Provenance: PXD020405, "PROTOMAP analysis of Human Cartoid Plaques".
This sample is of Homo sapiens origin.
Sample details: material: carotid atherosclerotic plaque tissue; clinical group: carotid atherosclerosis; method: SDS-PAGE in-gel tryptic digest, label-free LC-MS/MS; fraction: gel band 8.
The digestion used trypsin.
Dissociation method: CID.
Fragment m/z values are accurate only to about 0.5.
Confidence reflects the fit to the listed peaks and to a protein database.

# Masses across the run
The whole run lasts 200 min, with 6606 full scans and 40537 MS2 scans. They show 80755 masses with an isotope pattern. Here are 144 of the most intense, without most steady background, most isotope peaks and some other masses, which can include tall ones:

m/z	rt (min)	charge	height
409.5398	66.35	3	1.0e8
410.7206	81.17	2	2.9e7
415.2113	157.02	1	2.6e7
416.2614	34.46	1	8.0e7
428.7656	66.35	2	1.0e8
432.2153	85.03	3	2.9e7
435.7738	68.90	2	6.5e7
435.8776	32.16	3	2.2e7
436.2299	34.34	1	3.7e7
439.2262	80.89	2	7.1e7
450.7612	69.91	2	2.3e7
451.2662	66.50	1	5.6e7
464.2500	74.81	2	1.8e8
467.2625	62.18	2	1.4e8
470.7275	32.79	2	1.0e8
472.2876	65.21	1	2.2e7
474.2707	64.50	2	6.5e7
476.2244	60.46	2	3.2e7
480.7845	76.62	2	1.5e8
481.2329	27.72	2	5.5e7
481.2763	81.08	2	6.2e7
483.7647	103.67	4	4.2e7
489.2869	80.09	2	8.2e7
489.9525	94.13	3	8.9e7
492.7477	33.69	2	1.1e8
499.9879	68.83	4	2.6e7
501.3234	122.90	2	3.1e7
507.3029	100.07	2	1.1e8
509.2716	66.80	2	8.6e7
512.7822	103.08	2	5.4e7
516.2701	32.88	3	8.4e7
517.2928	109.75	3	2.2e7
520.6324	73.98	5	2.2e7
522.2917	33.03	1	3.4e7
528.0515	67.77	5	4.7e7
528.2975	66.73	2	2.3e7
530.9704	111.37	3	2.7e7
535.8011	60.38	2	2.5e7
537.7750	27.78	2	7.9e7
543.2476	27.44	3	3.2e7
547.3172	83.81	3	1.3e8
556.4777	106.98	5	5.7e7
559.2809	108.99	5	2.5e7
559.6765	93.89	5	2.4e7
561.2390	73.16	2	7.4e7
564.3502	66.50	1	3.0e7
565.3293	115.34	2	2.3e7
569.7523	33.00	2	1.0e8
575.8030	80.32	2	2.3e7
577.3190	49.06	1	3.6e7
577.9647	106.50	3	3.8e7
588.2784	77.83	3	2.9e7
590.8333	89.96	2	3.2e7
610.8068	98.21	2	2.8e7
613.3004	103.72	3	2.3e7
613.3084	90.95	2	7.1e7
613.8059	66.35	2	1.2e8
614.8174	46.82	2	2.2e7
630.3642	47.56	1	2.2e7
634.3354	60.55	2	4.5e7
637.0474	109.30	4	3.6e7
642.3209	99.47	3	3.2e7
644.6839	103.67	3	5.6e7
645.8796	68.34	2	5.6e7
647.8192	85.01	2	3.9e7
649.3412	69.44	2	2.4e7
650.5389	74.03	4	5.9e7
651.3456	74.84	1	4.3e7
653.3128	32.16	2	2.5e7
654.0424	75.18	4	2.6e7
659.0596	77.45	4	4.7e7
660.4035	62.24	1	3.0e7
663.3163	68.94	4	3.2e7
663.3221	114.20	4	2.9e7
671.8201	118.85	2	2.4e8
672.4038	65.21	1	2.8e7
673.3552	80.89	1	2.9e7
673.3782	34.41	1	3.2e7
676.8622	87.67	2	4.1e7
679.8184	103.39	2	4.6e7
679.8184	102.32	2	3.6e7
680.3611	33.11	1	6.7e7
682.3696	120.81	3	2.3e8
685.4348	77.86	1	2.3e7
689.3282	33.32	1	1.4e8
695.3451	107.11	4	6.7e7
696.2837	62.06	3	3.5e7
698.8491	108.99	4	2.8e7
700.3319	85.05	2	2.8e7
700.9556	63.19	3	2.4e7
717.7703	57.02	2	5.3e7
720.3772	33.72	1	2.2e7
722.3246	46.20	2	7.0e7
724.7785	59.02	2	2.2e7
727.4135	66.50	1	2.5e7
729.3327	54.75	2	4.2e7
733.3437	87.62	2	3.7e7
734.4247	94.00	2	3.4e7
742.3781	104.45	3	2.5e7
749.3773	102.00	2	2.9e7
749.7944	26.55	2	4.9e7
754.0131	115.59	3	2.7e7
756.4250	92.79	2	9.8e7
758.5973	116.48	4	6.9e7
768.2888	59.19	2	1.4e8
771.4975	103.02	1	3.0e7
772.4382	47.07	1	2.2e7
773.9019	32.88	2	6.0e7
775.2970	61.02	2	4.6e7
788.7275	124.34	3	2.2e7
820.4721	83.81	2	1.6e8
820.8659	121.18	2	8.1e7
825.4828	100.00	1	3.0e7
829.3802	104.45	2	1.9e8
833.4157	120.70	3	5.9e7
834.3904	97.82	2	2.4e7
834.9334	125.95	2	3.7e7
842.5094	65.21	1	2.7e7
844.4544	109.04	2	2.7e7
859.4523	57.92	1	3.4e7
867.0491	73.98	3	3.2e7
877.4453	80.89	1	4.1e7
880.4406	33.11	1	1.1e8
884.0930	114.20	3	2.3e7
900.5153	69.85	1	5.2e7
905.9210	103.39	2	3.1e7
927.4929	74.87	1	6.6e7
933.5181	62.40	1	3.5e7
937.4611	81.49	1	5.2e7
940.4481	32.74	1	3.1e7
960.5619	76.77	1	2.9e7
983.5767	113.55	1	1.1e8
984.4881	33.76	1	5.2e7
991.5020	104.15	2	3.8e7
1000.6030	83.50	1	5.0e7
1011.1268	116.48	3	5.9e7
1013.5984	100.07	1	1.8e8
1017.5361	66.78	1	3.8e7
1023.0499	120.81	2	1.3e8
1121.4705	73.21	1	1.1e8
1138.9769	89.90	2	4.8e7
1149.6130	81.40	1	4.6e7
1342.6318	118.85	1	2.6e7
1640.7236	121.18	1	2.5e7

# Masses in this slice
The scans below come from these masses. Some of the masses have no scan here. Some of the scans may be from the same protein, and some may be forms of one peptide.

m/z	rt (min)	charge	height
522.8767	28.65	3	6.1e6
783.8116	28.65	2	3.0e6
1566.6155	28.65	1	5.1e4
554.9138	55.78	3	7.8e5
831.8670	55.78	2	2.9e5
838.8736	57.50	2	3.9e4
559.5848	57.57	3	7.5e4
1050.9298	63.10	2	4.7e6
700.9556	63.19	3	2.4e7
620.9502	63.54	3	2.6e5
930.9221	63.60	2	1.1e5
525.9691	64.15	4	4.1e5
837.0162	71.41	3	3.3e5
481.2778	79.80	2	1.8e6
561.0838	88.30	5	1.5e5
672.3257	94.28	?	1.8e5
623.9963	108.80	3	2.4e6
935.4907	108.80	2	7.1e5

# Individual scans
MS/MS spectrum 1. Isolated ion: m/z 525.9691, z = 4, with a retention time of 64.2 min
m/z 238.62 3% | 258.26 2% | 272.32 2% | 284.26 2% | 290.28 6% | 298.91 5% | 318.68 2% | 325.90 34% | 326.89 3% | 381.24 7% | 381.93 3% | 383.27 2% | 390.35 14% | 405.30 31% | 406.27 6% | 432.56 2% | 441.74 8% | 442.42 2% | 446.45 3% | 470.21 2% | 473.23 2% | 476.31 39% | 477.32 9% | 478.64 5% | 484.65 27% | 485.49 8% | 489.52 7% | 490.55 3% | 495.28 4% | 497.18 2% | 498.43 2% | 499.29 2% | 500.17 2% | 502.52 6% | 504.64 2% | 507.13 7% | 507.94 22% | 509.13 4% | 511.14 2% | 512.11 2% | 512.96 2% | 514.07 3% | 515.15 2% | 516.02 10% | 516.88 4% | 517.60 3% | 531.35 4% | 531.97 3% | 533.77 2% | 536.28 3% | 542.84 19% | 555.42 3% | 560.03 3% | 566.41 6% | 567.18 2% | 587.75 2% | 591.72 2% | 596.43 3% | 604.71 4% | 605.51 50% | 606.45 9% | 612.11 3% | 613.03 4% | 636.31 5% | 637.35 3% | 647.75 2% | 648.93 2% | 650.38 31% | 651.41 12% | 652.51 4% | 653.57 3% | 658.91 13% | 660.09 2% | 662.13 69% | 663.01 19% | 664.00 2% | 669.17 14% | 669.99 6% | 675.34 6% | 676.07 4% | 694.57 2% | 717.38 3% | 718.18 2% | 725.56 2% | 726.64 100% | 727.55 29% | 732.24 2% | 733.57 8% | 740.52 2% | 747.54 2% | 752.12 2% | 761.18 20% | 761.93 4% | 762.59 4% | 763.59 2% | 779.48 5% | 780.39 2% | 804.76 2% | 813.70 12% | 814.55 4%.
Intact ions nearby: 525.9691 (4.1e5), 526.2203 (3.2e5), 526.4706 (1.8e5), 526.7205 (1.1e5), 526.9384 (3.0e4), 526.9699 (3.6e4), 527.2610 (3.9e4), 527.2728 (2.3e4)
Peak labels:
- 726.64: b12^2+
- 662.13: b11^2+
- 605.51: b10^2+
- 476.31: y4
- 325.90: y5^2+
- 405.30: y3
- 650.38: y5
- 484.65: b12^3+
- 542.84: b13^3+
- 390.35: y6^2+
- 813.70: b13^2+
- 651.41: y5 13C
- 477.32: y4 13C
- 290.28: y2
- 406.27: y3 13C
- 779.48: y6
- 780.39: y6 13C
What it could be:
1) VHTEC(+57.02)C(+57.02)HGDLLEC(+71.04)ADDR (weak, 40%)

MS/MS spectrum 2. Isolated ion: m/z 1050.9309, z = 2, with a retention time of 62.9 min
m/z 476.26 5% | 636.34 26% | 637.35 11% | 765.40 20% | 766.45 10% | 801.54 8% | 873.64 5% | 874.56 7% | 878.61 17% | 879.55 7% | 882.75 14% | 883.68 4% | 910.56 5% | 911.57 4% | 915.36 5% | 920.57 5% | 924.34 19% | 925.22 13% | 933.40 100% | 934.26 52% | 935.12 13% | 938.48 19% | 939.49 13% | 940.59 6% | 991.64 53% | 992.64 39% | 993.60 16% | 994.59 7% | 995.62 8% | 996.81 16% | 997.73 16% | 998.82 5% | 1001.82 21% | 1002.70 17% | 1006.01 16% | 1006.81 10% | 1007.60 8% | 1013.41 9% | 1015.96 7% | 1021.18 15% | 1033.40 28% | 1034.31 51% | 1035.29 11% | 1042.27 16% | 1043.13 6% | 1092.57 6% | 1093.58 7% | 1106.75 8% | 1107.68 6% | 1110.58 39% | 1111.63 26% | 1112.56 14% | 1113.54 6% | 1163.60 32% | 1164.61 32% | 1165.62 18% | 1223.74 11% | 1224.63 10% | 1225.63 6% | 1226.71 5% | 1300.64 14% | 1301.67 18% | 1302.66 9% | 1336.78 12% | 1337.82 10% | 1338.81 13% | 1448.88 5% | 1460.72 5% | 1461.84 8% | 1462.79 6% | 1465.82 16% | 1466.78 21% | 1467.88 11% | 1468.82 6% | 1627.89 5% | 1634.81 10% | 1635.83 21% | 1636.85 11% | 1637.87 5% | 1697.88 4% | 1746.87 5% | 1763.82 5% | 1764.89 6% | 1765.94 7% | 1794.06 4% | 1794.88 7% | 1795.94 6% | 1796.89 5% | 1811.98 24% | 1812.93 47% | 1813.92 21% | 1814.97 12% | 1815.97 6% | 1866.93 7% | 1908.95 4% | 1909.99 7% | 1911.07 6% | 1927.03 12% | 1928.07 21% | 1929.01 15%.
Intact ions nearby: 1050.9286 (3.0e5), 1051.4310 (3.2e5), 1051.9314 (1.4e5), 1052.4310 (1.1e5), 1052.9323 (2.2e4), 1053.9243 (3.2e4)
Peak labels:
- 991.64: y8
- 1110.58: b9
- 992.64: y8 13C
- 1163.60: y10
- 636.34: y5
- 1111.63: b9 13C
- 1811.98: b15
- 1001.82: y16^2+
- 765.40: y6
- 938.48: b7
- 878.61: y7
- 1042.27: precursor-H2O^2+
- 1465.82: b12
- 1300.64: y11
- 882.75: y14^2+
- 939.49: b7 13C
- 1336.78: b11
- 637.35: y5 13C
- 1223.74: b10
- 1337.82: b11 13C
- 1224.63: b10 13C
- 1634.81: y13
- 766.45: y6 13C
- 1106.75: y9
- 801.54: b6
- 995.62: b8
- 879.55: y7 13C
- 1764.89: y14 13C
- 1092.57: b9-H2O
- 1107.68: y9 13C
- 1460.72: y12
- 910.56: a7
- 476.26: y4
- 1746.87: y14-NH3
- 1763.82: y14
- 920.57: b7-H2O
- 1908.95: b16-H2O
What it could be:
1) VHTEC(+71.04)C(+57.02)HGDLLEC(+57.02)ADDR (strong, 90%)

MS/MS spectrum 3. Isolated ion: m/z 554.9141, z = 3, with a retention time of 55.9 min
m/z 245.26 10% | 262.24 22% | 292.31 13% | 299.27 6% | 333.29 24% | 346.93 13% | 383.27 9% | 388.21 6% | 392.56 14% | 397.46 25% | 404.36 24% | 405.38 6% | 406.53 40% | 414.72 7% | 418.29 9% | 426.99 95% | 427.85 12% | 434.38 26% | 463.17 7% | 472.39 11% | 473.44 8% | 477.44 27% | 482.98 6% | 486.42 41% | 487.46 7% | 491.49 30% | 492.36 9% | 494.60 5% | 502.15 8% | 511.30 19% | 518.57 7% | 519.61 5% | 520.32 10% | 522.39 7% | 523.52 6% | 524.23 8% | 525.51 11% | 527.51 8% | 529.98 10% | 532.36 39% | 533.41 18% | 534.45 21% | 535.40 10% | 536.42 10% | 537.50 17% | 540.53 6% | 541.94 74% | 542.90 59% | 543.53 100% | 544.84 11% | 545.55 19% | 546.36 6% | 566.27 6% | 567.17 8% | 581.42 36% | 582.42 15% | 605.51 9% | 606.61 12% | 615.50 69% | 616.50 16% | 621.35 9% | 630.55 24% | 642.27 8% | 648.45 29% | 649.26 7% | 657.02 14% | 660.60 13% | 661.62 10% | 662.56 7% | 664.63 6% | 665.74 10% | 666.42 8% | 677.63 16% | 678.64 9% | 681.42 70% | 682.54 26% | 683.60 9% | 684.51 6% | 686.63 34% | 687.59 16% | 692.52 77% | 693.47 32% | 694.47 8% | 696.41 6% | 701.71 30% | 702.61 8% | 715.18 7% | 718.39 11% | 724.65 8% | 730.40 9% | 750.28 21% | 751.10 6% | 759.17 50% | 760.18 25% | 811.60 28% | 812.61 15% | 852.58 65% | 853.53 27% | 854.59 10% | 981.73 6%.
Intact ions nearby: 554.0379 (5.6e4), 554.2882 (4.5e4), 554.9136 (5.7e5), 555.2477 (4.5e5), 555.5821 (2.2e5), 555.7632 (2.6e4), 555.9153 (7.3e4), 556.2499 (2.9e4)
Peak labels:
- 426.99: y7^2+
- 692.52: y6
- 541.94: y9^2+
- 615.50: y10^2+
- 852.58: y7
- 759.17: b13^2+
- 486.42: b8^2+
- 406.53: b7^2+
- 532.36: y5
- 581.42: b5
- 686.63: y12^2+
- 693.47: y6 13C
- 701.71: b12^2+
- 491.49: y8^2+
- 811.60: b7
- 853.53: y7 13C
- 434.38: b4
- 404.36: y4
- 630.55: b10^2+
- 333.29: y3
- 262.24: y2
- 533.41: y5 13C
- 582.42: b5 13C
- 812.61: b7 13C
- 346.93: y6^2+
- 292.31: b2
- 245.26: y2-NH3
- 405.38: y4 13C
What it could be:
1) YKAAFTEC(+57.02)C(+57.02)QAADK (very strong, 99%)

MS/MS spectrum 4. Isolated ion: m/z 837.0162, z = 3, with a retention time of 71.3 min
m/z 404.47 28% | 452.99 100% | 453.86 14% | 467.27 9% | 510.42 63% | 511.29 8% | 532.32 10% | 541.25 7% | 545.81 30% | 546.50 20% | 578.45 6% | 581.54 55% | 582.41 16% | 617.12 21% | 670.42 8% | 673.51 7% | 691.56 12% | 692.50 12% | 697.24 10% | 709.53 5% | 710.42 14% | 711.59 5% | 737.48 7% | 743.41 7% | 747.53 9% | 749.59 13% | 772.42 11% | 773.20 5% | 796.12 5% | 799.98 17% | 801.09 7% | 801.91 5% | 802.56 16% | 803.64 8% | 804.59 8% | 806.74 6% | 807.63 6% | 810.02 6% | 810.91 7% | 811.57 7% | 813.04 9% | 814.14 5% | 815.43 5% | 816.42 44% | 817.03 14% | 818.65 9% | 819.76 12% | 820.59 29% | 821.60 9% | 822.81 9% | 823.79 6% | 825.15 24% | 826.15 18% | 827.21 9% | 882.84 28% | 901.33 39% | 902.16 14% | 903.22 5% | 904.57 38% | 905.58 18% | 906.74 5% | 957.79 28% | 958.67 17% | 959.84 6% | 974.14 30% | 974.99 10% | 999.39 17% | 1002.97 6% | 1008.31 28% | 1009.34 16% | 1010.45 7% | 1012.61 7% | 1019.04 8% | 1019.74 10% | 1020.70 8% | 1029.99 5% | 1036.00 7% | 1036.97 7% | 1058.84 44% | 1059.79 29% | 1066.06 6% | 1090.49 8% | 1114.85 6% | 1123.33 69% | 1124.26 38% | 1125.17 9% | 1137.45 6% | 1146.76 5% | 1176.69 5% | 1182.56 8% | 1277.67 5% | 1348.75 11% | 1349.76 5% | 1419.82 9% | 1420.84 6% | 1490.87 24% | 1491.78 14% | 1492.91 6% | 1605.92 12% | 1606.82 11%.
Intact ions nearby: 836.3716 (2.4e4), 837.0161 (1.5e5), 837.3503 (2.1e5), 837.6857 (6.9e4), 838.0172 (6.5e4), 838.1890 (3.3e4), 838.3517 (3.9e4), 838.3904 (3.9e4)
Peak labels:
- 452.99: y7^2+
- 1123.33: y19^2+
- 510.42: y8^2+
- 581.54: y10^2+
- 1058.84: y18^2+
- 901.33: y15^2+
- 904.57: y7
- 545.81: y9^2+
- 957.79: y16^2+
- 1008.31: y17^2+
- 404.47: y6^2+
- 617.12: y11^2+
- 905.58: y7 13C
- 710.42: b12^2+ or b18^3+
- 772.42: y13^2+
- 670.42: y5
- 1090.49: y9
- 541.25: y4
- 709.53: b6
- 1277.67: b10
What it could be:
1) TYETTLEKC(+57.02)C(+47.98)AAADPHEC(+57.02)YAK (strong, 90%)

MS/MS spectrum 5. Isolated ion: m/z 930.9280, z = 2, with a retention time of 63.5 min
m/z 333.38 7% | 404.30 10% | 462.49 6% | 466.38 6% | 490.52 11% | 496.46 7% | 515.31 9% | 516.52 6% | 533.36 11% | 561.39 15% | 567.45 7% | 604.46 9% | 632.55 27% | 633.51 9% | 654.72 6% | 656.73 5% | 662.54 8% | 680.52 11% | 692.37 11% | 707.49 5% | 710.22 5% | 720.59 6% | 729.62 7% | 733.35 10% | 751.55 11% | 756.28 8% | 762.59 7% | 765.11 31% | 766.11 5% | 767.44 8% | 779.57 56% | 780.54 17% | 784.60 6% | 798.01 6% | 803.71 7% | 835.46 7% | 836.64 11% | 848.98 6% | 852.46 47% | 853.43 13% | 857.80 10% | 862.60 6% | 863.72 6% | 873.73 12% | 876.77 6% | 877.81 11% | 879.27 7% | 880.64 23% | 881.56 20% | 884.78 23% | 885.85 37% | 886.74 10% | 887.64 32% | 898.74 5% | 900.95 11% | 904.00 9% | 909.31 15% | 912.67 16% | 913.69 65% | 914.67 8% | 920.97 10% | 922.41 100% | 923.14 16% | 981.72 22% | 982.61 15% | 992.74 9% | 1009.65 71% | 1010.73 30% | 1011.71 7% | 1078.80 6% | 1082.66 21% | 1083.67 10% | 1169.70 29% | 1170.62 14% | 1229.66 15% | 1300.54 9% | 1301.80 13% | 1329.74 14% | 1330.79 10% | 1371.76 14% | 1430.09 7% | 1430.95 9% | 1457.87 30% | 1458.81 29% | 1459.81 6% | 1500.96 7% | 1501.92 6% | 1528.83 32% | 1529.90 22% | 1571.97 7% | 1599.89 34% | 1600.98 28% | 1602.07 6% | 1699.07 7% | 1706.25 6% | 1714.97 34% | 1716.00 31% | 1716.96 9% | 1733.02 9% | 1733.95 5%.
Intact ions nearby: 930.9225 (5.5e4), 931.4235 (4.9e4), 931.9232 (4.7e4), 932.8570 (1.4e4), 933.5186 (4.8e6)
Against scan 3, this peptide measures about 198.12 Da heavier. Shared peaks include scan 3's y3, y4, y6 and y7. Shifted by that mass: scan 3's b2 to 490.52 (b3 here), b4 to 632.55 (b5 here), b5 to 779.57 (b6 here), b7 to 1009.65 (b8 here).
Peak labels:
- 922.41: precursor-H2O^2+
- 1009.65: b8
- 779.57: b6
- 852.46: y7
- 1599.89: b13
- 1714.97: b14
- 1528.83: b12
- 765.11: b12^2+
- 1716.00: b14 13C
- 1010.73: b8 13C
- 1457.87: b11
- 1169.70: b9
- 1458.81: b11 13C
- 1600.98: b13 13C
- 632.55: b5
- 880.64: b7
- 1529.90: b12 13C
- 981.72: a8 or y8
- 1082.66: y9
- 780.54: b6 13C
- 1229.66: y10
- 561.39: b4
- 1329.74: b10
- 1170.62: b9 13C
- 1371.76: y12
- 853.43: y7 13C
- 490.52: b3
- 751.55: a6
- 692.37: y6
- 1083.67: y9 13C
- 1330.79: b10 13C
- 404.30: y4
- 992.74: b8-NH3
- 604.46: a5
- 633.51: b5 13C
- 333.38: y3
- 1571.97: a13
- 835.46: y7-NH3
- 762.59: b6-NH3
- 862.60: b7-H2O
- 462.49: a3
What it could be:
1) RYK(+42.01)AAFTEC(+57.02)C(+57.02)QAADK (strong, 90%)

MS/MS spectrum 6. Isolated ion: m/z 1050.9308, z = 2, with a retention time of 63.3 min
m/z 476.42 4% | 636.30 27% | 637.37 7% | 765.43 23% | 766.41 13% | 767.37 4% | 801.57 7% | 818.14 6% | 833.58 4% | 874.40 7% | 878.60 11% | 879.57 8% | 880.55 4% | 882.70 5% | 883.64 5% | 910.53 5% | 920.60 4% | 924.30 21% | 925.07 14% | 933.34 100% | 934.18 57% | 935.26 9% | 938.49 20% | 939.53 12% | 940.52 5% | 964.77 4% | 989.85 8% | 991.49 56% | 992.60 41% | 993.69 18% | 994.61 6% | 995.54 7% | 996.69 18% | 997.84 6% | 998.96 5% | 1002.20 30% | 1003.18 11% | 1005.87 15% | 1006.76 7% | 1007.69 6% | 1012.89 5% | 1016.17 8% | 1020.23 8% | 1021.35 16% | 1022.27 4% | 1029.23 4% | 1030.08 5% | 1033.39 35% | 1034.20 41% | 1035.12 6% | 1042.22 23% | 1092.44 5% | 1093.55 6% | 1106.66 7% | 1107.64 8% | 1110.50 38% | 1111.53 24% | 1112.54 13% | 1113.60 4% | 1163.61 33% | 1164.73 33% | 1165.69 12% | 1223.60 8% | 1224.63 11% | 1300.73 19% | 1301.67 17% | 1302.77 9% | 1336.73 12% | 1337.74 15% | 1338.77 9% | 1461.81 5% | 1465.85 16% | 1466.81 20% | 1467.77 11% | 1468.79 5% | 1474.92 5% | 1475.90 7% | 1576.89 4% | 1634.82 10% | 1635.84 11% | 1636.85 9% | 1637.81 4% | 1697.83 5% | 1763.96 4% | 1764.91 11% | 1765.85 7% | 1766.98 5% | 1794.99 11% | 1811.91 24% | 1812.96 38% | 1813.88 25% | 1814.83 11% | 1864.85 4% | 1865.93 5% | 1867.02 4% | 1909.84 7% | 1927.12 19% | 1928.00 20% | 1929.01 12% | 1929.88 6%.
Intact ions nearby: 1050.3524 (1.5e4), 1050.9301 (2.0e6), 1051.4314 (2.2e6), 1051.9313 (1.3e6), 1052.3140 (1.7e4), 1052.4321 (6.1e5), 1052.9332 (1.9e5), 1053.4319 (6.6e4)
Same precursor as scan 2 and at about the same time. A modification may sit on another residue here, which would move the fragments between the two sites. Shared peaks include that scan's y7, y8, y9, y10, y11, y13, y14 and y14^2+.
Peak labels:
- 933.34: y15^2+
- 991.49: y8
- 992.60: y8 13C
- 1110.50: b9
- 1163.61: y10
- 636.30: y5
- 1111.53: b9 13C
- 1811.91: b15
- 1042.22: precursor-H2O^2+
- 765.43: y6
- 938.49: b7
- 1300.73: y11
- 1301.67: y11 13C
- 1465.85: b12
- 766.41: y6 13C
- 939.53: b7 13C
- 1336.73: b11
- 878.60: y7
- 1635.84: y13 13C
- 1634.82: y13
- 879.57: y7 13C
- 1223.60: b10
- 637.37: y5 13C
- 1106.66: y9
- 801.57: b6
- 995.54: b8
- 818.14: y13^2+
- 1092.44: b9-H2O
- 1474.92: y12
- 910.53: a7
- 1865.93: y15 13C
- 882.70: y14^2+
- 920.60: b7-H2O
- 476.42: y4
- 1763.96: y14
- 1864.85: y15
What it could be:
1) VHTEC(+57.02)C(+71.04)HGDLLEC(+57.02)ADDR (strong, 90%)

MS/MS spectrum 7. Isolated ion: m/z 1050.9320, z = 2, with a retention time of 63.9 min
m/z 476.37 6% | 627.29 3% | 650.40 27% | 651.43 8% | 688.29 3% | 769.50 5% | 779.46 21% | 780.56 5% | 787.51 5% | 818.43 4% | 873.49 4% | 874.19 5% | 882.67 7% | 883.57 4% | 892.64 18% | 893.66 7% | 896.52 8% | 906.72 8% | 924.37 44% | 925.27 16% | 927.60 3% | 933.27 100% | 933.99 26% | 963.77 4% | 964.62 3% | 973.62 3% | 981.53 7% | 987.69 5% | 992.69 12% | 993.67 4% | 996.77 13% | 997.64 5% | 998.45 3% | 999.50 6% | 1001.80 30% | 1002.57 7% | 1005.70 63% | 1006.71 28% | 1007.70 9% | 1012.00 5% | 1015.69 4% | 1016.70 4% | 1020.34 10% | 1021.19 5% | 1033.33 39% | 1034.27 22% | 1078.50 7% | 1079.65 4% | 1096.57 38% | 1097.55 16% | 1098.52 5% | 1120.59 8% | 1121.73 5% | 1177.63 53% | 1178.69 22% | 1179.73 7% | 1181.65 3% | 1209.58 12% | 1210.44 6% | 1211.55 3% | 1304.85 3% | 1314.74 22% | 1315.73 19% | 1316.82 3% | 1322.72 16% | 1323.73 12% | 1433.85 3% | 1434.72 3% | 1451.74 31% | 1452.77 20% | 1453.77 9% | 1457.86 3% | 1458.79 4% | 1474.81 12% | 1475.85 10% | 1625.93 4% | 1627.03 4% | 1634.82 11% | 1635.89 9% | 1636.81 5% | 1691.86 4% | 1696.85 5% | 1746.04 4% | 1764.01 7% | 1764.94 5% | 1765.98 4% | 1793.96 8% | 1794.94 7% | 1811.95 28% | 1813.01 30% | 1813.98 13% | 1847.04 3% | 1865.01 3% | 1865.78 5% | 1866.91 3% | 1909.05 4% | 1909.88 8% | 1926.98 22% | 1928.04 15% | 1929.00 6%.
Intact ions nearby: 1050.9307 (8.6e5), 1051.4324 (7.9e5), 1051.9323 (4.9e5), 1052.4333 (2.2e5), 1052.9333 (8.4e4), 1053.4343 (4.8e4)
The same precursor as scan 2. A modification may sit on another residue here, which would move the fragments between the two sites. Recurring here: that scan's b15, y4, y13, y14^2+ and y16^2+.
Peak labels:
- 933.27: y15^2+
- 1005.70: y8
- 1177.63: y10
- 924.37: b7
- 1096.57: b9
- 1451.74: b12
- 1001.80: y16^2+
- 1813.01: b15 13C
- 1006.71: y8 13C
- 1811.95: b15
- 650.40: y5
- 1178.69: y10 13C
- 1926.98: b16
- 1314.74: y11
- 779.46: y6
- 1452.77: b12 13C
- 1315.73: y11 13C
- 892.64: y7
- 1097.55: b9 13C
- 925.27: b7 13C
- 1322.72: b11
- 1928.04: b16 13C
- 1323.73: b11 13C
- 1209.58: b10
- 992.69: y16-H2O^2+
- 1474.81: y12
- 1634.82: y13
- 1475.85: y12 13C
- 1635.89: y13 13C
- 1793.96: b15-H2O
- 906.72: b15^2+
- 1120.59: y9
- 651.43: y5 13C
- 896.52: a7
- 882.67: y14^2+
- 981.53: b8
- 893.66: y7 13C
- 1078.50: b9-H2O
- 1794.94: b15-H2O 13C
- 1210.44: b10 13C
- 476.37: y4
- 769.50: b6-H2O
- 1696.85: b14
- 780.56: y6 13C
- 1121.73: y9 13C
- 987.69: y8-H2O
- 787.51: b6
- 1079.65: b9-H2O 13C
- 1627.03: b13 13C
- 1625.93: b13
- 1433.85: b12-H2O
- 1181.65: a10
- 627.29: b5
- 1434.72: b12-H2O 13C
- 1865.01: y15
What it could be:
1) VHTEC(+57.02)C(+57.02)HGDLLEC(+71.04)ADDR (strong, 90%)

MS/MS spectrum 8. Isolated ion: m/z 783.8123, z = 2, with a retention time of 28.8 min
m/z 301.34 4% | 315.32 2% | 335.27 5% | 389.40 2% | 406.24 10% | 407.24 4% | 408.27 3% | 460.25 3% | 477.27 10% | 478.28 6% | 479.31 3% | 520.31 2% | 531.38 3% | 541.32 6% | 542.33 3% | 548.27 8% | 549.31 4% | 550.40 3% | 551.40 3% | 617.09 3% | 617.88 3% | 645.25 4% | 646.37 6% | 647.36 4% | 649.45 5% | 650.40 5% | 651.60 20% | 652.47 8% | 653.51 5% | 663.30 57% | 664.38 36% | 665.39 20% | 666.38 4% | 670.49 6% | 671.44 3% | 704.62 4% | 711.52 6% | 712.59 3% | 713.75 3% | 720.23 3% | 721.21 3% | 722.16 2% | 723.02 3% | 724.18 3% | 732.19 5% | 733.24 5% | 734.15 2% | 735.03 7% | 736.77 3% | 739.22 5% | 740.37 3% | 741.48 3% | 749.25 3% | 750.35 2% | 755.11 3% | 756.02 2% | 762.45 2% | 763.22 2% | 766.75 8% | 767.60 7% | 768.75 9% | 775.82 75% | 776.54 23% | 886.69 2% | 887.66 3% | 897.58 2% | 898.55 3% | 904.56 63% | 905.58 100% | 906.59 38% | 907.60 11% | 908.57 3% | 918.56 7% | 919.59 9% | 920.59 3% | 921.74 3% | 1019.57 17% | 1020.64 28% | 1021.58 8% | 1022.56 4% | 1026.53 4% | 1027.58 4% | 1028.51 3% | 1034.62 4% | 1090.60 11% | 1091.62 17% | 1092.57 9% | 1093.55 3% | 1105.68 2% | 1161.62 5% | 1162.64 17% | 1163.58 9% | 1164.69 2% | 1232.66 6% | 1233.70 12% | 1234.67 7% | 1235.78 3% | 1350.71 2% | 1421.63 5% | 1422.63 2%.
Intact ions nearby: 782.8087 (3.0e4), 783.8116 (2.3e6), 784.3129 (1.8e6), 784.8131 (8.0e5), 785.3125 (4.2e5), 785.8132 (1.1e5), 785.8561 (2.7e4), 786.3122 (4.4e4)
Relative to scan 4, this peptide measures about 942.42 Da lighter. The peaks in common include scan 4's y4, y5, y7 and y9. Shifted by that mass: that scan's b10 to 335.27 (b2 here).
Peak labels:
- 904.56: y7
- 663.30: b6
- 1019.57: y8
- 1090.60: y9
- 477.27: b4
- 406.24: b3
- 548.27: b5
- 541.32: y4
- 1232.66: y11
- 670.49: y5
- 335.27: b2
- 1161.62: y10
- 645.25: b6-H2O
- 1026.53: b9
- 549.31: b5 13C
- 671.44: y5 13C
- 520.31: a5
- 897.58: b8
What it could be:
1) C(+57.02)C(+71.04)AAADPHEC(+57.02)YAK (strong, 90%)

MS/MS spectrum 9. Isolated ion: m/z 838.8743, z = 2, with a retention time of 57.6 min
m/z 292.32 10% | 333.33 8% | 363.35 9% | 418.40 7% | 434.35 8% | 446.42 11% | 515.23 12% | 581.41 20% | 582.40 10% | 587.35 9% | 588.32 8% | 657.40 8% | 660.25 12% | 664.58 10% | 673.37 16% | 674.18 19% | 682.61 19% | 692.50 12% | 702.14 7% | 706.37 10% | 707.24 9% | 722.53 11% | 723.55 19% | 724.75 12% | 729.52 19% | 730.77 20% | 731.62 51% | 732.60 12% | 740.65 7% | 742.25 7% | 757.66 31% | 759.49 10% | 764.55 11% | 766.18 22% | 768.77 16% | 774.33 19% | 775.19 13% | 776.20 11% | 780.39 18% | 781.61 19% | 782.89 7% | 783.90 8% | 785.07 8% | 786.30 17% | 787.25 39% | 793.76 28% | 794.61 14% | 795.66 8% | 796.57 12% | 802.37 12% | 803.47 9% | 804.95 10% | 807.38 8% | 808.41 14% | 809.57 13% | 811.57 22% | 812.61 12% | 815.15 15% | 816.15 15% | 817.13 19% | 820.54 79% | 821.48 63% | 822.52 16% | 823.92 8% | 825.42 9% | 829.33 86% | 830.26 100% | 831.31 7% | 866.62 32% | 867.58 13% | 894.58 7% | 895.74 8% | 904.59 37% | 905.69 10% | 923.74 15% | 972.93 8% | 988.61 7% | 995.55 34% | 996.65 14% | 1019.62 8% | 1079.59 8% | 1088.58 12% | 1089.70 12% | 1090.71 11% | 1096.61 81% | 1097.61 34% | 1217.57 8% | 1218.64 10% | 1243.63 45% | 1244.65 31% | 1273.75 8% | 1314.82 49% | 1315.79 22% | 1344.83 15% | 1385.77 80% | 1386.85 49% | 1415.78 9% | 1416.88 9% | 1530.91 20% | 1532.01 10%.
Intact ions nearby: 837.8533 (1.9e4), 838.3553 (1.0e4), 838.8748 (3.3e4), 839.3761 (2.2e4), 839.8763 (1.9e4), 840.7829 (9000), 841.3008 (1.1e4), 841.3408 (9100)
Against scan 3, the neutral mass is about 14.01 Da heavier. The peaks in common include that scan's b2, b4, b5, b7, y3 and y6. Moved by the same mass: scan 3's y7 to 866.62.
Peak labels:
- 830.26: precursor-H2O^2+
- 1096.61: y9
- 1385.77: y12
- 1314.82: y11
- 1386.85: y12 13C
- 1243.63: y10
- 1097.61: y9 13C
- 995.55: y8
- 866.62: y7
- 1244.65: y10 13C
- 757.66: y13^2+
- 811.57: b7
- 1315.79: y11 13C
- 581.41: b5
- 1530.91: b13
- 682.61: b6
- 1344.83: b11
- 996.65: y8 13C
- 867.58: y7 13C
- 692.50: y6
- 812.61: b7 13C
- 292.32: b2
- 1532.01: b13 13C
- 664.58: b6-H2O
- 582.40: b5 13C
- 1415.78: b12
- 363.35: b3
- 1416.88: b12 13C
- 434.35: b4
- 333.33: y3
- 1079.59: y9-NH3
- 1273.75: b10
What it could be:
1) YKAAFTEC(+71.04)C(+57.02)QAADK (strong, 90%)

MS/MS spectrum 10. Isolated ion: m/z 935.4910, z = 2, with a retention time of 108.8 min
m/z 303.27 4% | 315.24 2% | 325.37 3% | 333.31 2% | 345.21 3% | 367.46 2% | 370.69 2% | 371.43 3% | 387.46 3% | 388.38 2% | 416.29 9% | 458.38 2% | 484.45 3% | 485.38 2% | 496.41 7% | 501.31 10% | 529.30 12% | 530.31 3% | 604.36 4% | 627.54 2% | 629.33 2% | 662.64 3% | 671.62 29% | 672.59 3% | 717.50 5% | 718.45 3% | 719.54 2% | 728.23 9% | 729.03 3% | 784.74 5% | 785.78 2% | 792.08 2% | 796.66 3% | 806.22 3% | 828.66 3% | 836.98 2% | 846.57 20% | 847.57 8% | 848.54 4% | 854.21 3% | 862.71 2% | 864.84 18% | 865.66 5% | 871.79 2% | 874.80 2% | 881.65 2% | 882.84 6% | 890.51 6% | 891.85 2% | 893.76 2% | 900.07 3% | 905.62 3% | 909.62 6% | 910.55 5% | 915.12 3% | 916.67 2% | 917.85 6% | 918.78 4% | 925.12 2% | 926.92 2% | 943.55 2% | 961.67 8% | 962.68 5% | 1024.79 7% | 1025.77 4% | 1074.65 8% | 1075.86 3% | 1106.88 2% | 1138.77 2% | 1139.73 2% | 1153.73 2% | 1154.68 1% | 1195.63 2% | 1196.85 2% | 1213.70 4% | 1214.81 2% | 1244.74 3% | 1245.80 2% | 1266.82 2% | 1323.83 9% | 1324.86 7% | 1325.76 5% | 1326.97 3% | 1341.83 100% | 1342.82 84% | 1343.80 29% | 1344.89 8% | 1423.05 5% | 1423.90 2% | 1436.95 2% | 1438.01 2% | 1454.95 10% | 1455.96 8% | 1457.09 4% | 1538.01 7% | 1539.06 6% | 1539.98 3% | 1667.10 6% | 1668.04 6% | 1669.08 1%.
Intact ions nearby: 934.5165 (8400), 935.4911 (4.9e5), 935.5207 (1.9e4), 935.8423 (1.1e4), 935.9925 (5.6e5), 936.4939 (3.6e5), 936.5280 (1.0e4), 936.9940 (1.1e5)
Peak labels:
- 1341.83: y11
- 1342.82: y11 13C
- 671.62: y11^2+
- 846.57: y7
- 864.84: y14^2+
- 529.30: b5
- 501.31: a5
- 1454.95: y12
- 728.23: y12^2+
- 416.29: b4
- 1323.83: y11-H2O
- 847.57: y7 13C
- 961.67: y8
- 1074.65: y9
- 1455.96: y12 13C
- 1538.01: b13
- 1024.79: b9
- 1667.10: b14
- 1539.06: b13 13C
- 1668.04: b14 13C
- 909.62: b8
- 717.50: y6
- 1423.05: b12
- 784.74: y13^2+
- 962.68: y8 13C
- 1025.77: b9 13C
- 604.36: y5
- 303.27: b3
- 828.66: y7-H2O
- 530.31: b5 13C
- 718.45: y6 13C
- 796.66: b7
- 1244.74: y10
- 1436.95: y12-H2O
- 315.24: y3-H2O
- 1423.90: b12 13C
- 1245.80: y10 13C
- 881.65: a8
- 1153.73: b10
- 1266.82: b11
- 333.31: y3
- 1154.68: b10 13C
What it could be:
1) AAC(+57.02)LLPK(+42.01)LDELRDEGK (strong, 90%)

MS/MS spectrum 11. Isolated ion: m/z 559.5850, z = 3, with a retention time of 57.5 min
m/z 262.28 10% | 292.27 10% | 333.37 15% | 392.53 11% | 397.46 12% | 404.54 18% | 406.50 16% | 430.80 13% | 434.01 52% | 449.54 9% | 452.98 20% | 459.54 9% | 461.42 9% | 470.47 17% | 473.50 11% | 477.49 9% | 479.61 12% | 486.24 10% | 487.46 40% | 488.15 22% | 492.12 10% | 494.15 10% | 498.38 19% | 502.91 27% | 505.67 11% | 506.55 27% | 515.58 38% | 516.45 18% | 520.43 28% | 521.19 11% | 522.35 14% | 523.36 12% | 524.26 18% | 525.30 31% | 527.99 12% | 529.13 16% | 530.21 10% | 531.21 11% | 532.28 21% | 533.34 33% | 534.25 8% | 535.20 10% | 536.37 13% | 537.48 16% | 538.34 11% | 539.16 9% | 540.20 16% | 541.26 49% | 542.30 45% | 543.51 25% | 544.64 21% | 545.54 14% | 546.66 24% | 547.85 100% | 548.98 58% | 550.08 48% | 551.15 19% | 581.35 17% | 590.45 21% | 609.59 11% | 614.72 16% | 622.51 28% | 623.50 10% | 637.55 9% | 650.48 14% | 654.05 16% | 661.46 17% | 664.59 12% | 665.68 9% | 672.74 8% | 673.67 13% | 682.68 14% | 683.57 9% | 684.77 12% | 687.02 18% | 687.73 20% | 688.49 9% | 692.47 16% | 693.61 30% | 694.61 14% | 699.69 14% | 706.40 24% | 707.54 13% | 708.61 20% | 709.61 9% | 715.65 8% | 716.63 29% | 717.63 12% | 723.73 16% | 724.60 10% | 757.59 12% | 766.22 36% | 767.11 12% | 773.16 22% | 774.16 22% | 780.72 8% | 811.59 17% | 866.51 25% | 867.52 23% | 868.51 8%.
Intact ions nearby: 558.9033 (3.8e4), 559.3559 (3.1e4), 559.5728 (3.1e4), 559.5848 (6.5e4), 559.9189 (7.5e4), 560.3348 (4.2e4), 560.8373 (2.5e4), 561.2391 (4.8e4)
Same neutral mass as scan 9, in a different charge state and at about the same time. A modification may sit on another residue here, which would move the fragments between the two sites. Recurring here: that scan's b2, b5, b7, y3 and y7.
Peak labels:
- 434.01: y7^2+
- 766.22: b13^2+
- 693.61: y12^2+
- 622.51: y10^2+
- 866.51: y7
- 706.40: y6
- 532.28: y5
- 708.61: b12^2+
- 498.38: y8^2+
- 581.35: b5
- 811.59: b7
- 406.50: b7^2+
- 333.37: y3
- 707.54: y6 13C
- 262.28: y2
- 292.27: b2
- 637.55: b10^2+
What it could be:
1) YKAAFTEC(+57.02)C(+71.04)QAADK (moderate, 75%)

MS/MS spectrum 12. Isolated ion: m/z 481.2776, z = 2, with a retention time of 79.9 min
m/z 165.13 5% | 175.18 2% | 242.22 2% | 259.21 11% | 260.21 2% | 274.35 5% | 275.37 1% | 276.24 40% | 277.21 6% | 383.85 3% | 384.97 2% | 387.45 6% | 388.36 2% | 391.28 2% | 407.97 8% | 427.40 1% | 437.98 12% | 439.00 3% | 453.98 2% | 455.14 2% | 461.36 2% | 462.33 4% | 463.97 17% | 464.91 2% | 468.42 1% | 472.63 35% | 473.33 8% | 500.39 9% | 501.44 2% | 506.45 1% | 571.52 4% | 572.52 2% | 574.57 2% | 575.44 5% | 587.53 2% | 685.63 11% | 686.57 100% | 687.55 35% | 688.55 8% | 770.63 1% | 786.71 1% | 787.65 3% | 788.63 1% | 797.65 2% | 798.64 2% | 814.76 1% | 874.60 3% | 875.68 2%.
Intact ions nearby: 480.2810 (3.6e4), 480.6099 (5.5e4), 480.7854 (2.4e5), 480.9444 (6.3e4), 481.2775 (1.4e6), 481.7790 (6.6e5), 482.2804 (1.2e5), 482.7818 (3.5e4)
Peak labels:
- 686.57: y6
- 276.24: b2
- 687.55: y6 13C
- 472.63: precursor-H2O^2+
- 259.21: b2-NH3
- 500.39: y4
- 688.55: b6
- 407.97: y7^2+
- 387.45: y3
- 274.35: y2
- 575.44: b5
- 571.52: y5
- 462.33: b4
- 787.65: b7
- 175.18: y1
- 501.44: y4 13C
- 388.36: y3 13C
- 788.63: b7 13C
What it could be:
1) FQN(+0.98)ALLVR (strong, 90%)

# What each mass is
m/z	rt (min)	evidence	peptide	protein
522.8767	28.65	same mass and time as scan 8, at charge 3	C(+57.02)C(+71.04)AAADPHEC(+57.02)YAK	ALB
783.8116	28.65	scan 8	C(+57.02)C(+71.04)AAADPHEC(+57.02)YAK	ALB
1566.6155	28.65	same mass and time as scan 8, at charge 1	C(+57.02)C(+71.04)AAADPHEC(+57.02)YAK	ALB
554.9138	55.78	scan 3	YKAAFTEC(+57.02)C(+57.02)QAADK	ALB
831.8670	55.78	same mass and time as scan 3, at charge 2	YKAAFTEC(+57.02)C(+57.02)QAADK	ALB
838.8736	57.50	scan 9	YKAAFTEC(+71.04)C(+57.02)QAADK	ALB
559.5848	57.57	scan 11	YKAAFTEC(+57.02)C(+71.04)QAADK (uncertain)	ALB, if the peptide is right
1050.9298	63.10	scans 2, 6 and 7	VHTEC(+57.02)C(+71.04)HGDLLEC(+57.02)ADDR	ALB
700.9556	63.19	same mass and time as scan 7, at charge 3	VHTEC(+57.02)C(+57.02)HGDLLEC(+71.04)ADDR	ALB
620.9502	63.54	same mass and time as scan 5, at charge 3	RYK(+42.01)AAFTEC(+57.02)C(+57.02)QAADK	ALB
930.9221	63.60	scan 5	RYK(+42.01)AAFTEC(+57.02)C(+57.02)QAADK	ALB
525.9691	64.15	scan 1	VHTEC(+57.02)C(+57.02)HGDLLEC(+71.04)ADDR (only a guess)	ALB, if the peptide is right
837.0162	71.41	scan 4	TYETTLEKC(+57.02)C(+47.98)AAADPHEC(+57.02)YAK	ALB
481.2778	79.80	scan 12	FQN(+0.98)ALLVR	ALB
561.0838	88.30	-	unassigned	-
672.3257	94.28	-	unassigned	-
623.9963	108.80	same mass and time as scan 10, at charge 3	AAC(+57.02)LLPK(+42.01)LDELRDEGK	ALB
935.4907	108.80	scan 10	AAC(+57.02)LLPK(+42.01)LDELRDEGK	ALB

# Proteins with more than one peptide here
- Scans 2, 3, 4, 5, 6, 7, 8, 9, 10 and 12: 7 peptides of Albumin (ALB, P02768). These scans cover residues 184-214, 265-281, 376-396 and 427-434 of its 609 residues. Scans 1 and 11 may belong here too.